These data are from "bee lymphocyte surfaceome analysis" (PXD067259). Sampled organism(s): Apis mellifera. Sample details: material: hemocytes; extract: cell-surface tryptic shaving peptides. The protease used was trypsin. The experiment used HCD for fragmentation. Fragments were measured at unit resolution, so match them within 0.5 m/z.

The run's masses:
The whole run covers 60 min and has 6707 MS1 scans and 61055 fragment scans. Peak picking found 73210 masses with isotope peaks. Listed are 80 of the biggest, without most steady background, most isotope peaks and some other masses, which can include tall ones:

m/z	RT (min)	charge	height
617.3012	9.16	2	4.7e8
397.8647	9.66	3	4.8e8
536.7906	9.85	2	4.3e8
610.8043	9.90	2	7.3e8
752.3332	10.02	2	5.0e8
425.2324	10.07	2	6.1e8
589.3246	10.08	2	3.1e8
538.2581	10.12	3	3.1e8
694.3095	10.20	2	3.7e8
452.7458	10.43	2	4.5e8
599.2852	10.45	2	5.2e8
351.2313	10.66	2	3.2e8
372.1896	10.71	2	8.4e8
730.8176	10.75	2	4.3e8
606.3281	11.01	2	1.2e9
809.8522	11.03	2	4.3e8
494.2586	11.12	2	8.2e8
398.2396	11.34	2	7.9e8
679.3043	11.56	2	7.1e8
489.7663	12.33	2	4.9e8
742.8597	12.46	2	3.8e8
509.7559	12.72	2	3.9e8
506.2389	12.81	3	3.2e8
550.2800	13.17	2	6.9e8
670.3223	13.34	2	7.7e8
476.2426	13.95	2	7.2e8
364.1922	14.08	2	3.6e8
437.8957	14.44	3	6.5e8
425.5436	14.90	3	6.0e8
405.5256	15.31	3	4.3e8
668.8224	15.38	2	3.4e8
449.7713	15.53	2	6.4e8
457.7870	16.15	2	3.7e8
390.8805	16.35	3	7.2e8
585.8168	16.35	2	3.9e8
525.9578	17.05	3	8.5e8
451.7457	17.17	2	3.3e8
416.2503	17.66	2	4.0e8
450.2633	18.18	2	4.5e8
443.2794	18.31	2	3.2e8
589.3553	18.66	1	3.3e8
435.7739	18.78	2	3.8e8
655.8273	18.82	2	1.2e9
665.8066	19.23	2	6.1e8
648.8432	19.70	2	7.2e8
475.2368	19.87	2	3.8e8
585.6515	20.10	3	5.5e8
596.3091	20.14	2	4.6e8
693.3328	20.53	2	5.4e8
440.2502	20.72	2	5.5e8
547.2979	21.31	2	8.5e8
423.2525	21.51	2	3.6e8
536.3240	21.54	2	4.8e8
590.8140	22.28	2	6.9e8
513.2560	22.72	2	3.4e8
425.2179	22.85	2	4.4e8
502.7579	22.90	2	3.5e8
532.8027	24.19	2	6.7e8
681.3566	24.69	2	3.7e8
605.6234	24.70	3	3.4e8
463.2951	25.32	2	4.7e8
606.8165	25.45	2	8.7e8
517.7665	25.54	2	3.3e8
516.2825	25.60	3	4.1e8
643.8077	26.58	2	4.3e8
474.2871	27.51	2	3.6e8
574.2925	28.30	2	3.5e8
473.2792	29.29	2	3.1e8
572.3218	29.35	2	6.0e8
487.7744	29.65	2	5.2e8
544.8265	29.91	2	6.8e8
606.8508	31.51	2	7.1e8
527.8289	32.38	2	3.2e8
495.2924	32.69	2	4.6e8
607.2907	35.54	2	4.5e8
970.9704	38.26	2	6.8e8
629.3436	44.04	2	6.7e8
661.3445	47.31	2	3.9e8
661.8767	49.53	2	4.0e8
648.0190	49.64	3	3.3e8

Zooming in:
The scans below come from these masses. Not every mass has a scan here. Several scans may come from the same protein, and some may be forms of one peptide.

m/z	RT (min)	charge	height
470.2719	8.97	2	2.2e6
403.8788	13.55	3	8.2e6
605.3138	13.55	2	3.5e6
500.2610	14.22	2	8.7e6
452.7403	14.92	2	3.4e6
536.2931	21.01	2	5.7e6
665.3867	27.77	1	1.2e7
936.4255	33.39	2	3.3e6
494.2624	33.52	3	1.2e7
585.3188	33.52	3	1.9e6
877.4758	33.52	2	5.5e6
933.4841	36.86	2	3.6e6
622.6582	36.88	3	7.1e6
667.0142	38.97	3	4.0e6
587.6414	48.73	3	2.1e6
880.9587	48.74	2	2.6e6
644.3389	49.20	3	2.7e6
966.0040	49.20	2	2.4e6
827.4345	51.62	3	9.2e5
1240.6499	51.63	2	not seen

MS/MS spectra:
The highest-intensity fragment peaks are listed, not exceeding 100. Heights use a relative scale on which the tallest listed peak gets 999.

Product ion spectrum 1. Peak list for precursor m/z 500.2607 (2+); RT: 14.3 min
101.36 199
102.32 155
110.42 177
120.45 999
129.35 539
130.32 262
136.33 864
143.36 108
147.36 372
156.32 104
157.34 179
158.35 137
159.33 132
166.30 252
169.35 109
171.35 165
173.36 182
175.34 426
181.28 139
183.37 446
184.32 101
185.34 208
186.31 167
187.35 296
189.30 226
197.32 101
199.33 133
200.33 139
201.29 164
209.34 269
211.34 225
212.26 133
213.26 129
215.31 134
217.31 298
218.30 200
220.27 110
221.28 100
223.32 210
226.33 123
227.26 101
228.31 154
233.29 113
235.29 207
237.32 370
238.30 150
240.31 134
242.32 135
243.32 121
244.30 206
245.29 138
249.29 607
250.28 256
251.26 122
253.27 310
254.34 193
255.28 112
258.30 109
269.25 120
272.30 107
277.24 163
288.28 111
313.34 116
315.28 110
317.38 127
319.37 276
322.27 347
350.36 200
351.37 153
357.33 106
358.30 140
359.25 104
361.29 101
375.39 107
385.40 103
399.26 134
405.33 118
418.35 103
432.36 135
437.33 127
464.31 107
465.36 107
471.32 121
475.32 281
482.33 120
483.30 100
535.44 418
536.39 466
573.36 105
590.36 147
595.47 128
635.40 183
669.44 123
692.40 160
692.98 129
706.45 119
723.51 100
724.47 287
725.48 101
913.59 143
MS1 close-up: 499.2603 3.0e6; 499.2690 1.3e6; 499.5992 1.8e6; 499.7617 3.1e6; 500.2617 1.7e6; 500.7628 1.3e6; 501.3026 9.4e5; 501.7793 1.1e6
What it could be: {"FEQYITAK": "highly likely"}
Peak identities:
Y immonium	136.33
y1	147.36
a2	249.29
b2	277.24
y3	319.37
b3	405.33
y4	432.36
y5	595.47
y6	723.51

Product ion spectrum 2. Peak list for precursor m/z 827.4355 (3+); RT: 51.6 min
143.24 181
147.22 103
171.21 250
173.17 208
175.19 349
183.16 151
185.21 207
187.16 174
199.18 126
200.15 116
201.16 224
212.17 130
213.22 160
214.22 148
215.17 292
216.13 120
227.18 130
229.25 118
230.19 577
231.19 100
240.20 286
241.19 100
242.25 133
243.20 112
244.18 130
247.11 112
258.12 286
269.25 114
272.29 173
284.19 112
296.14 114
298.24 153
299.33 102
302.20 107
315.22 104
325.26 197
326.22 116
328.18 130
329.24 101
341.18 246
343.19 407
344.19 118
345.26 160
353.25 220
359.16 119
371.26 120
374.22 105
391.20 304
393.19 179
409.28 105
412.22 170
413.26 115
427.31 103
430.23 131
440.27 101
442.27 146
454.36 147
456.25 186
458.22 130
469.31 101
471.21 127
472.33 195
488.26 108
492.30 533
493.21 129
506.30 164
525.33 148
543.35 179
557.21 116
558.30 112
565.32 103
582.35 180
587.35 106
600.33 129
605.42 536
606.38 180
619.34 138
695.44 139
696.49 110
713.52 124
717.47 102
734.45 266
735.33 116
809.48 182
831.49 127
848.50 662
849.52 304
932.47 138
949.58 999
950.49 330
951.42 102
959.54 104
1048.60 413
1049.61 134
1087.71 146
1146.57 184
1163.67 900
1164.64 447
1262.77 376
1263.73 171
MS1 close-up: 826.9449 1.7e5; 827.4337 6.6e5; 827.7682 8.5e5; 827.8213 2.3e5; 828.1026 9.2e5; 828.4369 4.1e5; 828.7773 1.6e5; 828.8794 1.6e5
What it could be: {"GLSLTQIYTQLVDVTNELTSER": "almost certain"}
Peak identities:
a2	143.24
b2	171.21
y1	175.19
a3	230.19
b3-H2O	240.20
b4-H2O	353.25
b4	371.26
y3-NH3	374.22
y3	391.20
b5-H2O	454.36
b5	472.33
y4	492.30
y4 13C	493.21
y10++ or b6-H2O	582.35
y5-H2O	587.35
b6	600.33
y5	605.42
y5 13C	606.38
b7-H2O	695.44
b7	713.52
y6	734.45
y6 13C	735.33
y7-NH3	831.49
y7	848.50
y7 13C	849.52
y8	949.58
y8 13C	950.49
y9	1048.60
y9 13C	1049.61
y10	1163.67
y10 13C	1164.64
y11	1262.77
y11 13C	1263.73

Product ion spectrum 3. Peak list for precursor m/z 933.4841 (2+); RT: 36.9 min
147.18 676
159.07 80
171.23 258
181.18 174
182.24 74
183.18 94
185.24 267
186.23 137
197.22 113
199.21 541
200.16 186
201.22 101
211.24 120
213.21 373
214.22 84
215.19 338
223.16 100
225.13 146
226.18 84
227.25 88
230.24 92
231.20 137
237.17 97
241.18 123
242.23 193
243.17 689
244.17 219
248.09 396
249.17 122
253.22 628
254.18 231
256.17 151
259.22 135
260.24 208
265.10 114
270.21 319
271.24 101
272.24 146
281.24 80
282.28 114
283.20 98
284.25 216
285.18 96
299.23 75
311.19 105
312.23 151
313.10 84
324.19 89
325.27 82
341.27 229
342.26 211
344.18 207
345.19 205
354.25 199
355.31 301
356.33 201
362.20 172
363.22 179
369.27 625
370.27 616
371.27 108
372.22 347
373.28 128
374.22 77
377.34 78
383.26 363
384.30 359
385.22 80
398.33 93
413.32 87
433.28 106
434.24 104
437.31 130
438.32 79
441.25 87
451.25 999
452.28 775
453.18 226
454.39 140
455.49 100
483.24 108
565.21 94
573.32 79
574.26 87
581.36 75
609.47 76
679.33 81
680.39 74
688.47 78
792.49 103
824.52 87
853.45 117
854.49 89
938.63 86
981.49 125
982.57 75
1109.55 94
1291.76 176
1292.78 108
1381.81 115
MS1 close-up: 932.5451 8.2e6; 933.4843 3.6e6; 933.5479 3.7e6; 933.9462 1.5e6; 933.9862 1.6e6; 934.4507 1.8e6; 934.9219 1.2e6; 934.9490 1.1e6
What it could be: {"IEELSNELNHANELLK": "highly likely"}
Peak identities:
y1	147.18
a2	215.19
b2-H2O	225.13
y2-H2O	242.23
b2	243.17
y2	260.24
a3	344.18
b3-H2O	354.25
y3-H2O	355.31
b3	372.22
b10-H2O++	581.36
y7	824.52
y8	938.63
y12	1381.81

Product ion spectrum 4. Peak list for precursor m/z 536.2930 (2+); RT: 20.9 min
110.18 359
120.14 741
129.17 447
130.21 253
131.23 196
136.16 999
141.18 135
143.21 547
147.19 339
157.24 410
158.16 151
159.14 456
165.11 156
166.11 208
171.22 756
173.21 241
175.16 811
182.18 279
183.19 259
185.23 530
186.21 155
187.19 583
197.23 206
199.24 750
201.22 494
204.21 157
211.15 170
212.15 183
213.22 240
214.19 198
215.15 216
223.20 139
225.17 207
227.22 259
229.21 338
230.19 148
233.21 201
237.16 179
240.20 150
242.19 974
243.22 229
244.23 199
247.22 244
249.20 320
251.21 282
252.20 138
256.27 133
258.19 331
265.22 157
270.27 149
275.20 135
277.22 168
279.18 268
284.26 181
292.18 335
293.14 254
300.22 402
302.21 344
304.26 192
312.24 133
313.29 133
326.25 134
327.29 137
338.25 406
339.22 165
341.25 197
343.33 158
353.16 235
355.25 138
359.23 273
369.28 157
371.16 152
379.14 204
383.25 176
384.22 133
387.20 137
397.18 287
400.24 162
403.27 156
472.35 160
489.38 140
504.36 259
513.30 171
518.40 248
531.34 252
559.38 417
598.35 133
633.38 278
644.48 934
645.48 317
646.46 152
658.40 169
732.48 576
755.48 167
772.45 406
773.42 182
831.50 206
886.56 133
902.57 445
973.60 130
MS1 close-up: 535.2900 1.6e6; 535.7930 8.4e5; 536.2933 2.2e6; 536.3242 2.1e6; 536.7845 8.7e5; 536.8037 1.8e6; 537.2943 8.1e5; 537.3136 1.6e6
What it could be: {"DALQLQVER": "highly likely"}
Peak identities:
y1-H2O	157.24
a2	159.14
y1	175.16
b2	187.19
b3	300.22
y2	304.26
y3	403.27
y4	531.34
y5	644.48
y5 13C	645.48
y6-NH3	755.48
y6	772.45
y6 13C	773.42

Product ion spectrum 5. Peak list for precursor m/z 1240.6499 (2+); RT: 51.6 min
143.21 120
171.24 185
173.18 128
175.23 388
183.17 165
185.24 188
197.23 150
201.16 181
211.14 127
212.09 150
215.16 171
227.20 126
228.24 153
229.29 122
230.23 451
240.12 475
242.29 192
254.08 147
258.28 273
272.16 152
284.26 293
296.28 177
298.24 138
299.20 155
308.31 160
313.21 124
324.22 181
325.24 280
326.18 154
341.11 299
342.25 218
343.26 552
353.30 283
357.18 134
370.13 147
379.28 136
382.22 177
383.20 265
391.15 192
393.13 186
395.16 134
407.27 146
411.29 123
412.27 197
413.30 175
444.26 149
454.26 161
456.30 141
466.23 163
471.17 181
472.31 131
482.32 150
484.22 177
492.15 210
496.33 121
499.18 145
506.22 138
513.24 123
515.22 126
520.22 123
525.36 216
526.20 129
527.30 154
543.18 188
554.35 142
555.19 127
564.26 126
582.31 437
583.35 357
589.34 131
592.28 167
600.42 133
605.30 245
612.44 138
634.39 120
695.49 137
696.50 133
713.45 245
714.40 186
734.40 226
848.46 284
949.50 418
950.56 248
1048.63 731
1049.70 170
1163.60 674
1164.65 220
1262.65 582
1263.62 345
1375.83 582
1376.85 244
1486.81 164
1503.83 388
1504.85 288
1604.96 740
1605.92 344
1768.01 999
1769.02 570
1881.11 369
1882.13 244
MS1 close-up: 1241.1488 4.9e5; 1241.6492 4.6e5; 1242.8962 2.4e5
Same neutral mass as scan 2, at another charge and at about the same time. The peaks in common include that scan's y3, y5, y6, y7, y8, y9, y10 and y11.
What it could be: {"GLSLTQIYTQLVDVTNELTSER": "almost certain"}
Peak identities:
a2	143.21
b2	171.24
y1	175.23
a3	230.23
b3	258.28
a4	343.26
b4-H2O	353.30
y3	391.15
b6	600.42
y5	605.30
b7-H2O	695.49
b7	713.45
y6	734.40
y7	848.46
y8	949.50
y8 13C	950.56
y9	1048.63
y9 13C	1049.70
y10	1163.60
y10 13C	1164.65
y11	1262.65
y11 13C	1263.62
y12	1375.83
y12 13C	1376.85
y13-NH3	1486.81
y13	1503.83
y13 13C	1504.85
y14	1604.96
y14 13C	1605.92
y15	1768.01
y15 13C	1769.02
y16	1881.11
y16 13C	1882.13

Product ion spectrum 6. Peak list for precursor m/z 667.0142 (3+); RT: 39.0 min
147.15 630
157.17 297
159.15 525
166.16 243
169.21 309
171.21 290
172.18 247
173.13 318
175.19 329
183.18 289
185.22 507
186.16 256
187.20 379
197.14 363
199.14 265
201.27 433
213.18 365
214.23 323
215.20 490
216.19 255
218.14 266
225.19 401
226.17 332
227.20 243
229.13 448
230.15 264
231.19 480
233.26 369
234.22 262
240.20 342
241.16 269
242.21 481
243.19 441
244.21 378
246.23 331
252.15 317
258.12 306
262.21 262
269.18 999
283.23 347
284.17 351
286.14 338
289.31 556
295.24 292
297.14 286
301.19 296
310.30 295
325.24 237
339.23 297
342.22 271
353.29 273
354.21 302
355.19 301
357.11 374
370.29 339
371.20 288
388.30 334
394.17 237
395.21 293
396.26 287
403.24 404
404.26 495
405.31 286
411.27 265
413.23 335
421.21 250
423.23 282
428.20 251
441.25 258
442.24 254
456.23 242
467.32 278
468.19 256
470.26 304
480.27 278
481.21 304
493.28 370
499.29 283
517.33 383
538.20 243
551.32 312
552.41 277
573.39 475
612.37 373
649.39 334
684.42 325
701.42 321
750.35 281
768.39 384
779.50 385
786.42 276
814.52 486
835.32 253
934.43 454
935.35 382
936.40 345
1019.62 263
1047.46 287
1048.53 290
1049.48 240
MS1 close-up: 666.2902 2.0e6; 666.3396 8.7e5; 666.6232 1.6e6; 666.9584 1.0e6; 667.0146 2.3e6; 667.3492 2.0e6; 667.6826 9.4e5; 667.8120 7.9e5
What it could be: {"MHTELSSLGTQLQNAVAAK": "almost certain"}
Peak identities:
y1	147.15
y2	218.14
b2	269.18
y3	289.31
a3	342.22
b3 or y4-H2O	370.29
y4	388.30
b4	499.29
y6	573.39
b5	612.37
y7	701.42
b7	786.42
y8	814.52
y18++	934.43

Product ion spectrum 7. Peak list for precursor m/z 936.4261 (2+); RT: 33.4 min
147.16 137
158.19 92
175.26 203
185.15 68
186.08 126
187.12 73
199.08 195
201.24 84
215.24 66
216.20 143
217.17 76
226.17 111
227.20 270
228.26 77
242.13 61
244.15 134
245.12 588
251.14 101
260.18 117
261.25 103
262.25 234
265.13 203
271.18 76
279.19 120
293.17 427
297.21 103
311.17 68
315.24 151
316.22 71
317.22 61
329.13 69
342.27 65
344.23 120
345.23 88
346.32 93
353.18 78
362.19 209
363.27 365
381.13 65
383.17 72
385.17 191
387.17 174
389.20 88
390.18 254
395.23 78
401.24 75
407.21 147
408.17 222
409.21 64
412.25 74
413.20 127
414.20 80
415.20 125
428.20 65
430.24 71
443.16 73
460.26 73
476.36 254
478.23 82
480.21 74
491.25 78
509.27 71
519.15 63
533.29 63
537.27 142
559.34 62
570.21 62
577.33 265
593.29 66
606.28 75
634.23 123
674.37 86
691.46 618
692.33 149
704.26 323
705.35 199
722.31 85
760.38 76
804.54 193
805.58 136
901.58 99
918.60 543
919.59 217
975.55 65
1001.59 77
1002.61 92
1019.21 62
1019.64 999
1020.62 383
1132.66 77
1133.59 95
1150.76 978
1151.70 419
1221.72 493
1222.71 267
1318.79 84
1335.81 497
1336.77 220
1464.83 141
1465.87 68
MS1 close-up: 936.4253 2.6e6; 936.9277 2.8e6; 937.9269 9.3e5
What it could be: {"EDYENAMTNINTLTSR": "almost certain"}
Peak identities:
y1-NH3	158.19
y1	175.26
b2-H2O	227.20
y2-H2O	244.15
b2	245.12
y2	262.25
y3-NH3	346.32
y3	363.27
b3-H2O	390.18
b3	408.17
b3 13C	409.21
y4	476.36
a4	509.27
b4-H2O	519.15
b4	537.27
y5-H2O	559.34
y5	577.33
b5-NH3	634.23
y6-NH3	674.37
y6	691.46
y6 13C	692.33
b6-H2O	704.26
b6	722.31
y7	804.54
y8-NH3	901.58
y8	918.60
y8 13C	919.59
y9-H2O	1001.59
y9-NH3	1002.61
y9	1019.64
y9 13C	1020.62
y10-H2O	1132.66
y10	1150.76
y10 13C	1151.70
y11	1221.72
y11 13C	1222.71
y12	1335.81
y12 13C	1336.77
y13	1464.83
y13 13C	1465.87

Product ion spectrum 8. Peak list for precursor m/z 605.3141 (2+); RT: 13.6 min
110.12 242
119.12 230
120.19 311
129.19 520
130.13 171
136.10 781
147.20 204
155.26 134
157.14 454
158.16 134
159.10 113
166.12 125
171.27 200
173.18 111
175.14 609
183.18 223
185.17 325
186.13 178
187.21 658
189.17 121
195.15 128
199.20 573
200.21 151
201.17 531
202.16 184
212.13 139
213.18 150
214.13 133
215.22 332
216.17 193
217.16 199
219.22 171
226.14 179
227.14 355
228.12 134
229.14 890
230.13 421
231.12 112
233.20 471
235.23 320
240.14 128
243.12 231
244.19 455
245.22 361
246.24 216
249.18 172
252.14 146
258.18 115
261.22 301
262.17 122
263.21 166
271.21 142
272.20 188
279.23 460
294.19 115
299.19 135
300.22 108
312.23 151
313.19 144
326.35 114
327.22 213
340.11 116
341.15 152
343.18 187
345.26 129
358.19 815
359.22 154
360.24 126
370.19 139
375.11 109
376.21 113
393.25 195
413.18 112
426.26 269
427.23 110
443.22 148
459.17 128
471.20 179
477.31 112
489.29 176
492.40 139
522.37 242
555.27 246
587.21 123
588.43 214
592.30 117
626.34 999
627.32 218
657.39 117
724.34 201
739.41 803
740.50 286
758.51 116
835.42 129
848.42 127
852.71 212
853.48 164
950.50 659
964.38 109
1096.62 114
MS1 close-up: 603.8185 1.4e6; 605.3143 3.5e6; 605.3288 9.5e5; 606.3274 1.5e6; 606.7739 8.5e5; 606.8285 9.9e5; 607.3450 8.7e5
What it could be: {"LDELIAENHR": "almost certain"}
Peak identities:
H immonium	110.12
y1-H2O	157.14
y1	175.14
a2	201.17
b2	229.14
y2-H2O	294.19
y2	312.23
b3-H2O	340.11
b3	358.19
b3 13C	359.22
y6++	370.19
y3	426.26
b4	471.20
y4	555.27
y5	626.34
y5 13C	627.32
y6	739.41
y6 13C	740.50
y7-NH3	835.42
y9	1096.62

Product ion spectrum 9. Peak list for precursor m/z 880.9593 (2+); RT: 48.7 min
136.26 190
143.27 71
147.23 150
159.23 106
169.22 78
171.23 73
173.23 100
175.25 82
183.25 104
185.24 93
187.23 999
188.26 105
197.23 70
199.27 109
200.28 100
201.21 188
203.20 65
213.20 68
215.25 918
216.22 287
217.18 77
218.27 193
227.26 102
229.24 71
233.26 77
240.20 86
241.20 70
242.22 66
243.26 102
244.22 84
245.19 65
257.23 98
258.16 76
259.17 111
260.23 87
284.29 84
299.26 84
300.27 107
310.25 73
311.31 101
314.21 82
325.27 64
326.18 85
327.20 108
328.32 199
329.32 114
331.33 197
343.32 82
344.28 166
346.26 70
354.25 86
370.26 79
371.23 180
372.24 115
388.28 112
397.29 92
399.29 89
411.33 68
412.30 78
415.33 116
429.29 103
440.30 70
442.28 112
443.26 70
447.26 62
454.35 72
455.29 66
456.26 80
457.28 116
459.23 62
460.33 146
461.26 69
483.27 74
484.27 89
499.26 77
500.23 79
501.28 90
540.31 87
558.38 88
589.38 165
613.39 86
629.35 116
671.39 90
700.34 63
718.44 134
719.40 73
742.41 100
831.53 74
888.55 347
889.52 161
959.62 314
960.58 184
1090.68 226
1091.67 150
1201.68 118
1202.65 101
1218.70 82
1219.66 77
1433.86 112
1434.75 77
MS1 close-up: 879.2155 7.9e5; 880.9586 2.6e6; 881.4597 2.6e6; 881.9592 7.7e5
What it could be: {"TLLSQQMAGLEEELAK": "almost certain"}
Peak identities:
y1	147.23
a2	187.23
b2-H2O	197.23
y2-NH3	201.21
b2	215.25
y2	218.27
a3	300.27
b3-H2O	310.25
b3	328.32
y3	331.33
b4-H2O	397.29
b4	415.33
y4	460.33
y5	589.38
b6	671.39
y6-H2O	700.34
y6	718.44
y6 13C	719.40
y7	831.53
y8	888.55
y8 13C	889.52
y9	959.62
y9 13C	960.58
y10	1090.68
y10 13C	1091.67
y11-NH3	1201.68
y11-NH3 13C	1202.65
y11	1218.70
y11 13C	1219.66
y13	1433.86
y13 13C	1434.75

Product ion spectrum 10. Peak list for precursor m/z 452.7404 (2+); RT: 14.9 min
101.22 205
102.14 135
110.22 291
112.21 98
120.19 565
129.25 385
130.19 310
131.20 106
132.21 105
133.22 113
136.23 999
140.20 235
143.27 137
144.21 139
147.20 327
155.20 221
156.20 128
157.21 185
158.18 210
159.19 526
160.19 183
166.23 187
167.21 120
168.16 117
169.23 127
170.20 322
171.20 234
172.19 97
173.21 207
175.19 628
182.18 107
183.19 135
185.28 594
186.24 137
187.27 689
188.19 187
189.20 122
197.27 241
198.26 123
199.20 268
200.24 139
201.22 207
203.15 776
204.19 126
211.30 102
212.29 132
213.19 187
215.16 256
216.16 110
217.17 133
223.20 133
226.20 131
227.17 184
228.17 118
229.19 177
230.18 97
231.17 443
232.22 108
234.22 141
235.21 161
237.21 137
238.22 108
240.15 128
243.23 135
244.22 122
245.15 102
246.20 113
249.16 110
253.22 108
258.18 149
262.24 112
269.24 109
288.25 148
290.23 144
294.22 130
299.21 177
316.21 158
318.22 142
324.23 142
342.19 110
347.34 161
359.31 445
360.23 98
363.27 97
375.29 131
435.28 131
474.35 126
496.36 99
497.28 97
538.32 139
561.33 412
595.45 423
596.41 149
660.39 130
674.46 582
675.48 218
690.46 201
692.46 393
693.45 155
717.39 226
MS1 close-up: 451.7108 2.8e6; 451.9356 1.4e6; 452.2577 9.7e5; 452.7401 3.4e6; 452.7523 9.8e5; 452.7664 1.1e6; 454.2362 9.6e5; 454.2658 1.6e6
What it could be: {"TELSDLAR": "highly likely"}
Peak identities:
y1-H2O	157.21
y1-NH3	158.18
y1	175.19
a2	203.15
b2-H2O	213.19
b2	231.17
y2	246.20
a3	316.21
y3	359.31
y3 13C	360.23
y4	474.35
y5	561.33
y6	674.46
y6 13C	675.48

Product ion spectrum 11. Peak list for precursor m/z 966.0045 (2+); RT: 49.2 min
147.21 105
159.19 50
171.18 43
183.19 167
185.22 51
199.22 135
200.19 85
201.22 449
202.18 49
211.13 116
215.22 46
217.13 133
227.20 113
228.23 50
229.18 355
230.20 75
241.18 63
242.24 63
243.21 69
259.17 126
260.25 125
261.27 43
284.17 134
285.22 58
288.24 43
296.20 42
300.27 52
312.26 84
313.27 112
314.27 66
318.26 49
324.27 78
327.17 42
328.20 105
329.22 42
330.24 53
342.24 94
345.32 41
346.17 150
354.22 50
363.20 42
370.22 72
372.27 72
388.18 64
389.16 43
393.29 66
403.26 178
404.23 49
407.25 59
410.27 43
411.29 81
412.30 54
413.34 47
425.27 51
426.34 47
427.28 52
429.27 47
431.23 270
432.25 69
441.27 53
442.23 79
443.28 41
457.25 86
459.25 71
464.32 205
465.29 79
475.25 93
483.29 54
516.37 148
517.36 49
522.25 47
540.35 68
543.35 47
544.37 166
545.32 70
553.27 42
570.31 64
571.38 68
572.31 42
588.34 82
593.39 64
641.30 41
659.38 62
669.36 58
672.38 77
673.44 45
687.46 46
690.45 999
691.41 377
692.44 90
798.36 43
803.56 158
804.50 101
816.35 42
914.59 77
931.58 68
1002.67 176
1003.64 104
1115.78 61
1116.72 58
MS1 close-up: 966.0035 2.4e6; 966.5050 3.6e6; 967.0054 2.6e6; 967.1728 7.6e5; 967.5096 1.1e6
What it could be: {"EVLSEEELAQIPEGFIK": "almost certain"}
Peak identities:
y1	147.21
a2	201.22
b2-H2O	211.13
b2	229.18
y2-NH3	243.21
y2	260.25
b3-H2O	324.27
b3	342.24
y3	407.25
b4-H2O	411.29
b4	429.27
y4	464.32
y4 13C	465.29
b5-H2O	540.35
y5	593.39
a6	659.38
b6-H2O	669.36
y6-H2O	672.38
y6	690.45
y6 13C	691.41
b7-H2O	798.36
y7	803.56
y7 13C	804.50
b7	816.35
y8-NH3	914.59
y8	931.58
y9	1002.67
y9 13C	1003.64
y10	1115.78

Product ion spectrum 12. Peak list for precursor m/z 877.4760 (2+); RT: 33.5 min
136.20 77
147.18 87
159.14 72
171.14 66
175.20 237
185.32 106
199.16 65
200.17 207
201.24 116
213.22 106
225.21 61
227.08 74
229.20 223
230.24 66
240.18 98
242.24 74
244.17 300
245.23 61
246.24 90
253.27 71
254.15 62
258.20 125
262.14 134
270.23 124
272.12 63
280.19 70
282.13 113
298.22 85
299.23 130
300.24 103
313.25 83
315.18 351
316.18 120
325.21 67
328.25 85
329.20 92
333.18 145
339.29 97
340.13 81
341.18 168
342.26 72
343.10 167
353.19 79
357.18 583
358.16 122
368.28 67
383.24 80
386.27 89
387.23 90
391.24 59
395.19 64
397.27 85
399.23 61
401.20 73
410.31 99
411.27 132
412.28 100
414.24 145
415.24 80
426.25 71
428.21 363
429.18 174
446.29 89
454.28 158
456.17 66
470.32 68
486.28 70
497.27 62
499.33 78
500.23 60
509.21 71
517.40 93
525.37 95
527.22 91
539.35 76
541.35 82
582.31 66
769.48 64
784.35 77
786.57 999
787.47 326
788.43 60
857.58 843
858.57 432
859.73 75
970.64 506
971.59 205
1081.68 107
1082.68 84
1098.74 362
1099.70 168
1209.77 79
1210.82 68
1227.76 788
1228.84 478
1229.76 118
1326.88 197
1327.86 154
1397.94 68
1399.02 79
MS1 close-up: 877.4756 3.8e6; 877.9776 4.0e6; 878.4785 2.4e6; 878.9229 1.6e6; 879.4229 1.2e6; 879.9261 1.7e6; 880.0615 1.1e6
What it could be: {"LDQAVEQLAPTAAIASR": "almost certain"}
Peak identities:
y1	175.20
b2	229.20
y2-H2O	244.17
y2	262.14
a3	329.20
y3	333.18
b3-H2O	339.29
b3	357.18
b3 13C	358.16
b4-H2O	410.31
b4-NH3	411.27
b4	428.21
y4	446.29
b5-H2O	509.21
y5	517.40
b5	527.22
y8-NH3	769.48
b7	784.35
y8	786.57
y8 13C	787.47
y9	857.58
y9 13C	858.57
y10	970.64
y10 13C	971.59
y11-NH3	1081.68
y11-NH3 13C	1082.68
y11	1098.74
y11 13C	1099.70
y12	1227.76
y12 13C	1228.84
y13	1326.88
y13 13C	1327.86
y14	1397.94

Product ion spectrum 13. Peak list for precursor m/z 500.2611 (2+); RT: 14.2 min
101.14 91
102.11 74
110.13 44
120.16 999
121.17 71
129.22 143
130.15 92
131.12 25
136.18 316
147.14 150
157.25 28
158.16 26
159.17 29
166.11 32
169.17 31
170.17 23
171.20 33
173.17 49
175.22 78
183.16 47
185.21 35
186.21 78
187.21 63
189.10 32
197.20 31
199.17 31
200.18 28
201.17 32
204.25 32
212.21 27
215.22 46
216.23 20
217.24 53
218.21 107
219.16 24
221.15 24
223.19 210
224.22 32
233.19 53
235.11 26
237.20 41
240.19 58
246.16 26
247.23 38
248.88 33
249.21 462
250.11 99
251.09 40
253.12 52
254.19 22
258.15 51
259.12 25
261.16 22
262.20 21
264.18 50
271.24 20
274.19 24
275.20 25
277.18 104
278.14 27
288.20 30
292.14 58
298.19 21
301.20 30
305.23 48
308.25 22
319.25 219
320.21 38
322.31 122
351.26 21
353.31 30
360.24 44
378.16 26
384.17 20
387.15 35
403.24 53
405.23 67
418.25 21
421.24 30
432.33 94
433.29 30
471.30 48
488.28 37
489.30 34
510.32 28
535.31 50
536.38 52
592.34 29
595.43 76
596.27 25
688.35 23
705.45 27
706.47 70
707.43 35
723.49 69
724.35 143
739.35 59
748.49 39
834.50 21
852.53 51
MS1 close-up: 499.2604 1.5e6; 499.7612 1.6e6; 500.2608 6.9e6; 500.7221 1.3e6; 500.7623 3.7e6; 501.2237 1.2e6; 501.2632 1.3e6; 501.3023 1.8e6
Same precursor as scan 1 and at about the same time. Shared peaks include scan 1's b2, b3, y1, y3, y4, y5 and y6.
What it could be: {"FEQYITAK": "almost certain"}
Peak identities:
y1-H2O	129.22
Y immonium	136.18
y1	147.14
y2-NH3	201.17
y2	218.21
a2	249.21
b2	277.18
y3-H2O	301.20
y3	319.25
b3	405.23
y4	432.33
y4 13C	433.29
y5	595.43
y5 13C	596.27
y6-H2O	705.45
y6-NH3	706.47
y6-NH3 13C	707.43
y6	723.49
y7-H2O	834.50
y7	852.53

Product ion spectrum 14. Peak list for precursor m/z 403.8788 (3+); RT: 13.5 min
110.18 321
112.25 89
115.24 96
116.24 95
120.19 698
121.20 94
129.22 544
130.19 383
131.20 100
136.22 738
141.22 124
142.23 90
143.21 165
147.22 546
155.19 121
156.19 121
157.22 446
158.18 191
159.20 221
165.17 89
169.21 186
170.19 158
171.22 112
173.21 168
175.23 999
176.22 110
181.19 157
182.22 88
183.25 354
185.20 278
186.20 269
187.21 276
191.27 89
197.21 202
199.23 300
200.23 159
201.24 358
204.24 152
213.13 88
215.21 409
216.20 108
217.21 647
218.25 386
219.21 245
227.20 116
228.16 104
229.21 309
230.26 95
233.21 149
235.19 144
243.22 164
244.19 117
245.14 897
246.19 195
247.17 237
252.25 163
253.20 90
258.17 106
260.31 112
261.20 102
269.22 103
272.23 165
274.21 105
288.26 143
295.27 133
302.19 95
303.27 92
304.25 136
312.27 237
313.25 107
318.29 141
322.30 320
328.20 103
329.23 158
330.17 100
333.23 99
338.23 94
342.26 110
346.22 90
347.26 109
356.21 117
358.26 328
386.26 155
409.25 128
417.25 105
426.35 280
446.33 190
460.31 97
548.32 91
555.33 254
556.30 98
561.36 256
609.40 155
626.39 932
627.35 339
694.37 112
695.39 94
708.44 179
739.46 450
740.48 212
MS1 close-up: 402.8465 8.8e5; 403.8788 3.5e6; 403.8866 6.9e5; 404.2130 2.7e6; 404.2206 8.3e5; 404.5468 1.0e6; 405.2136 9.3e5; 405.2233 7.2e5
Same neutral mass as scan 8, at another charge and at about the same time. Recurring here: that scan's b2, b3, y1, y2, y3, y4, y5 and y6.
What it could be: {"LDELIAENHR": "almost certain"}
Peak identities:
H immonium	110.18
y1-H2O	157.22
y1	175.23
a2	201.24
b2	229.21
y2-NH3	295.27
y2	312.27
b3	358.26
y3-NH3	409.25
y3	426.35
y4	555.33
y4 13C	556.30
y5	626.39
y5 13C	627.35
y6	739.46
y6 13C	740.48

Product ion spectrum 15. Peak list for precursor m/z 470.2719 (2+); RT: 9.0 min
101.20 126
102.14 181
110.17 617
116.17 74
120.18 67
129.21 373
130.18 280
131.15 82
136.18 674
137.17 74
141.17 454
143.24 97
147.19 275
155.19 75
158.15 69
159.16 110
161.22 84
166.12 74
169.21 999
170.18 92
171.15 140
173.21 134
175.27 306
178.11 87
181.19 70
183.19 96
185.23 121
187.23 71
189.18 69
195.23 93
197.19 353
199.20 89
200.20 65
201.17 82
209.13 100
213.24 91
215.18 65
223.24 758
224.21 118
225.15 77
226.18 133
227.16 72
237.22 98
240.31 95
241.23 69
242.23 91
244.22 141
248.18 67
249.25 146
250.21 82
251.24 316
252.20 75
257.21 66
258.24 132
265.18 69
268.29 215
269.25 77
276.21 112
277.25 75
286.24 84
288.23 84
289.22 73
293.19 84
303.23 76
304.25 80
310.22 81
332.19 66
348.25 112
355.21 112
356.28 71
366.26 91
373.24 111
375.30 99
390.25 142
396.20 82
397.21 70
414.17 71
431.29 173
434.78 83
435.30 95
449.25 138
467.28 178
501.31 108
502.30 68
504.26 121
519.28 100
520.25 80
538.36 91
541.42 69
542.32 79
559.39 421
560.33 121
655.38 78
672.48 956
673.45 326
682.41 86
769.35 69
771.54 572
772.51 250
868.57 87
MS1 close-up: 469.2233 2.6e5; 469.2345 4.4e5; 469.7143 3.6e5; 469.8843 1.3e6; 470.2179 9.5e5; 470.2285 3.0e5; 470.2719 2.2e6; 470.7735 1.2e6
What it could be: {"APVLQQQR": "almost certain"}
Peak identities:
a2	141.17
y1-NH3	158.15
b2	169.21
y1	175.27
a3	240.31
b3	268.29
y2-NH3	286.24
y2	303.23
y3	431.29
y4-H2O	541.42
y4-NH3	542.32
y4	559.39
y4 13C	560.33
y5-NH3	655.38
y5	672.48
y5 13C	673.45
y6	771.54
y6 13C	772.51
y7	868.57

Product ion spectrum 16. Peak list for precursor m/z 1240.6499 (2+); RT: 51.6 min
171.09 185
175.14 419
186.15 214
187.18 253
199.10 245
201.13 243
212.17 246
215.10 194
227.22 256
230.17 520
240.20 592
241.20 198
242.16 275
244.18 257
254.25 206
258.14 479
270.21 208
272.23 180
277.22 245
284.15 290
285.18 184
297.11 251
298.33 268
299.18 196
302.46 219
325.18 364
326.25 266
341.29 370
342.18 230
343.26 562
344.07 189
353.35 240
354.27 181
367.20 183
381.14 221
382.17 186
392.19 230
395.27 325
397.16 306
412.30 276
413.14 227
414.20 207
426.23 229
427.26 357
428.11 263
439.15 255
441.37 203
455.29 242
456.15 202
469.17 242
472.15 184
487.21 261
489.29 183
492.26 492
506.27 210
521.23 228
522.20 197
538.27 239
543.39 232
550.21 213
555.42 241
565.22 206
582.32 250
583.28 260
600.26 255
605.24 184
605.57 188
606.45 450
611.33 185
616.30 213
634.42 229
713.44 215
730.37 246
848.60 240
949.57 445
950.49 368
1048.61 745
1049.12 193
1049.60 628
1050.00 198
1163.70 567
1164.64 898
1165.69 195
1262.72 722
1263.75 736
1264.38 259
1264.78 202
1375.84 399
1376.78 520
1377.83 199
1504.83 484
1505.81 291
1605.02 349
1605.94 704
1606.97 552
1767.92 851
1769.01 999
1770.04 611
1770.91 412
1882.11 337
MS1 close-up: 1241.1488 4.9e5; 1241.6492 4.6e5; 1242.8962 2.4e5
The same precursor as scan 5 and at about the same time. The peaks in common include scan 5's y5, y8, y9, y10, y11, y12, y14 and y15.
What it could be: {"GLSLTQIYTQLVDVTNELTSER": "almost certain"}
Peak identities:
b2	171.09
y1	175.14
a3	230.17
b3-H2O	240.20
b3	258.14
a4	343.26
b4-H2O	353.35
b5	472.15
y4	492.26
b6-H2O	582.32
b6-NH3	583.28
b6	600.26
y5	605.57
b7	713.44
y7 or a8	848.60
y8	949.57
y9	1048.61
y10	1163.70
y11	1262.72
y12	1375.84
y14	1605.02
y15	1767.92
y15 13C	1769.01

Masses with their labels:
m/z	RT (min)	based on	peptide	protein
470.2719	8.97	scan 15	APVLQQQR	Nucleoprotein TPR (A0A7M7GU02)
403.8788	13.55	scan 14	LDELIAENHR	Nucleoprotein TPR (A0A7M7GU02)
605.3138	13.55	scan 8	LDELIAENHR	Nucleoprotein TPR (A0A7M7GU02)
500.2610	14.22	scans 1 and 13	FEQYITAK	Nucleoprotein TPR (A0A7M7GU02)
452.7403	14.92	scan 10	TELSDLAR	Nucleoprotein TPR (A0A7M7GU02)
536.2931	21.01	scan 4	DALQLQVER	Nucleoprotein TPR (A0A7M7GU02)
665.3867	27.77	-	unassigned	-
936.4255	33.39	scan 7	EDYENAMTNINTLTSR	Nucleoprotein TPR (A0A7M7GU02)
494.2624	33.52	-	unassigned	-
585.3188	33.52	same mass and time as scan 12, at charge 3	LDQAVEQLAPTAAIASR	Nucleoprotein TPR (A0A7M7GU02)
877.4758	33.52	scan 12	LDQAVEQLAPTAAIASR	Nucleoprotein TPR (A0A7M7GU02)
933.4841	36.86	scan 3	IEELSNELNHANELLK	Nucleoprotein TPR (A0A7M7GU02)
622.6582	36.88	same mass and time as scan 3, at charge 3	IEELSNELNHANELLK	Nucleoprotein TPR (A0A7M7GU02)
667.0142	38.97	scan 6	MHTELSSLGTQLQNAVAAK	Nucleoprotein TPR (A0A7M7GU02)
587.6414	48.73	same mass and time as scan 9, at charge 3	TLLSQQMAGLEEELAK	Nucleoprotein TPR (A0A7M7GU02)
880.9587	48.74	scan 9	TLLSQQMAGLEEELAK	Nucleoprotein TPR (A0A7M7GU02)
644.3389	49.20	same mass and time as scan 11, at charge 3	EVLSEEELAQIPEGFIK	Nucleoprotein TPR (A0A7M7GU02)
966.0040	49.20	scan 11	EVLSEEELAQIPEGFIK	Nucleoprotein TPR (A0A7M7GU02)
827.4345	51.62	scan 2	GLSLTQIYTQLVDVTNELTSER	Nucleoprotein TPR (A0A7M7GU02)
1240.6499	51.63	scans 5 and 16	GLSLTQIYTQLVDVTNELTSER	Nucleoprotein TPR (A0A7M7GU02)

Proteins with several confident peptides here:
- Scans 1, 2, 3, 4, 5, 6, 7, 8, 9, 10, 11, 12, 13, 14, 15 and 16: 12 peptides of Nucleoprotein TPR (LOC412508, A0A7M7GU02). These scans cover residues 14-30, 40-47, 132-140, 148-166, 195-210, 353-368, 375-391, 396-417, 438-471 and 495-502 of its 2378 residues.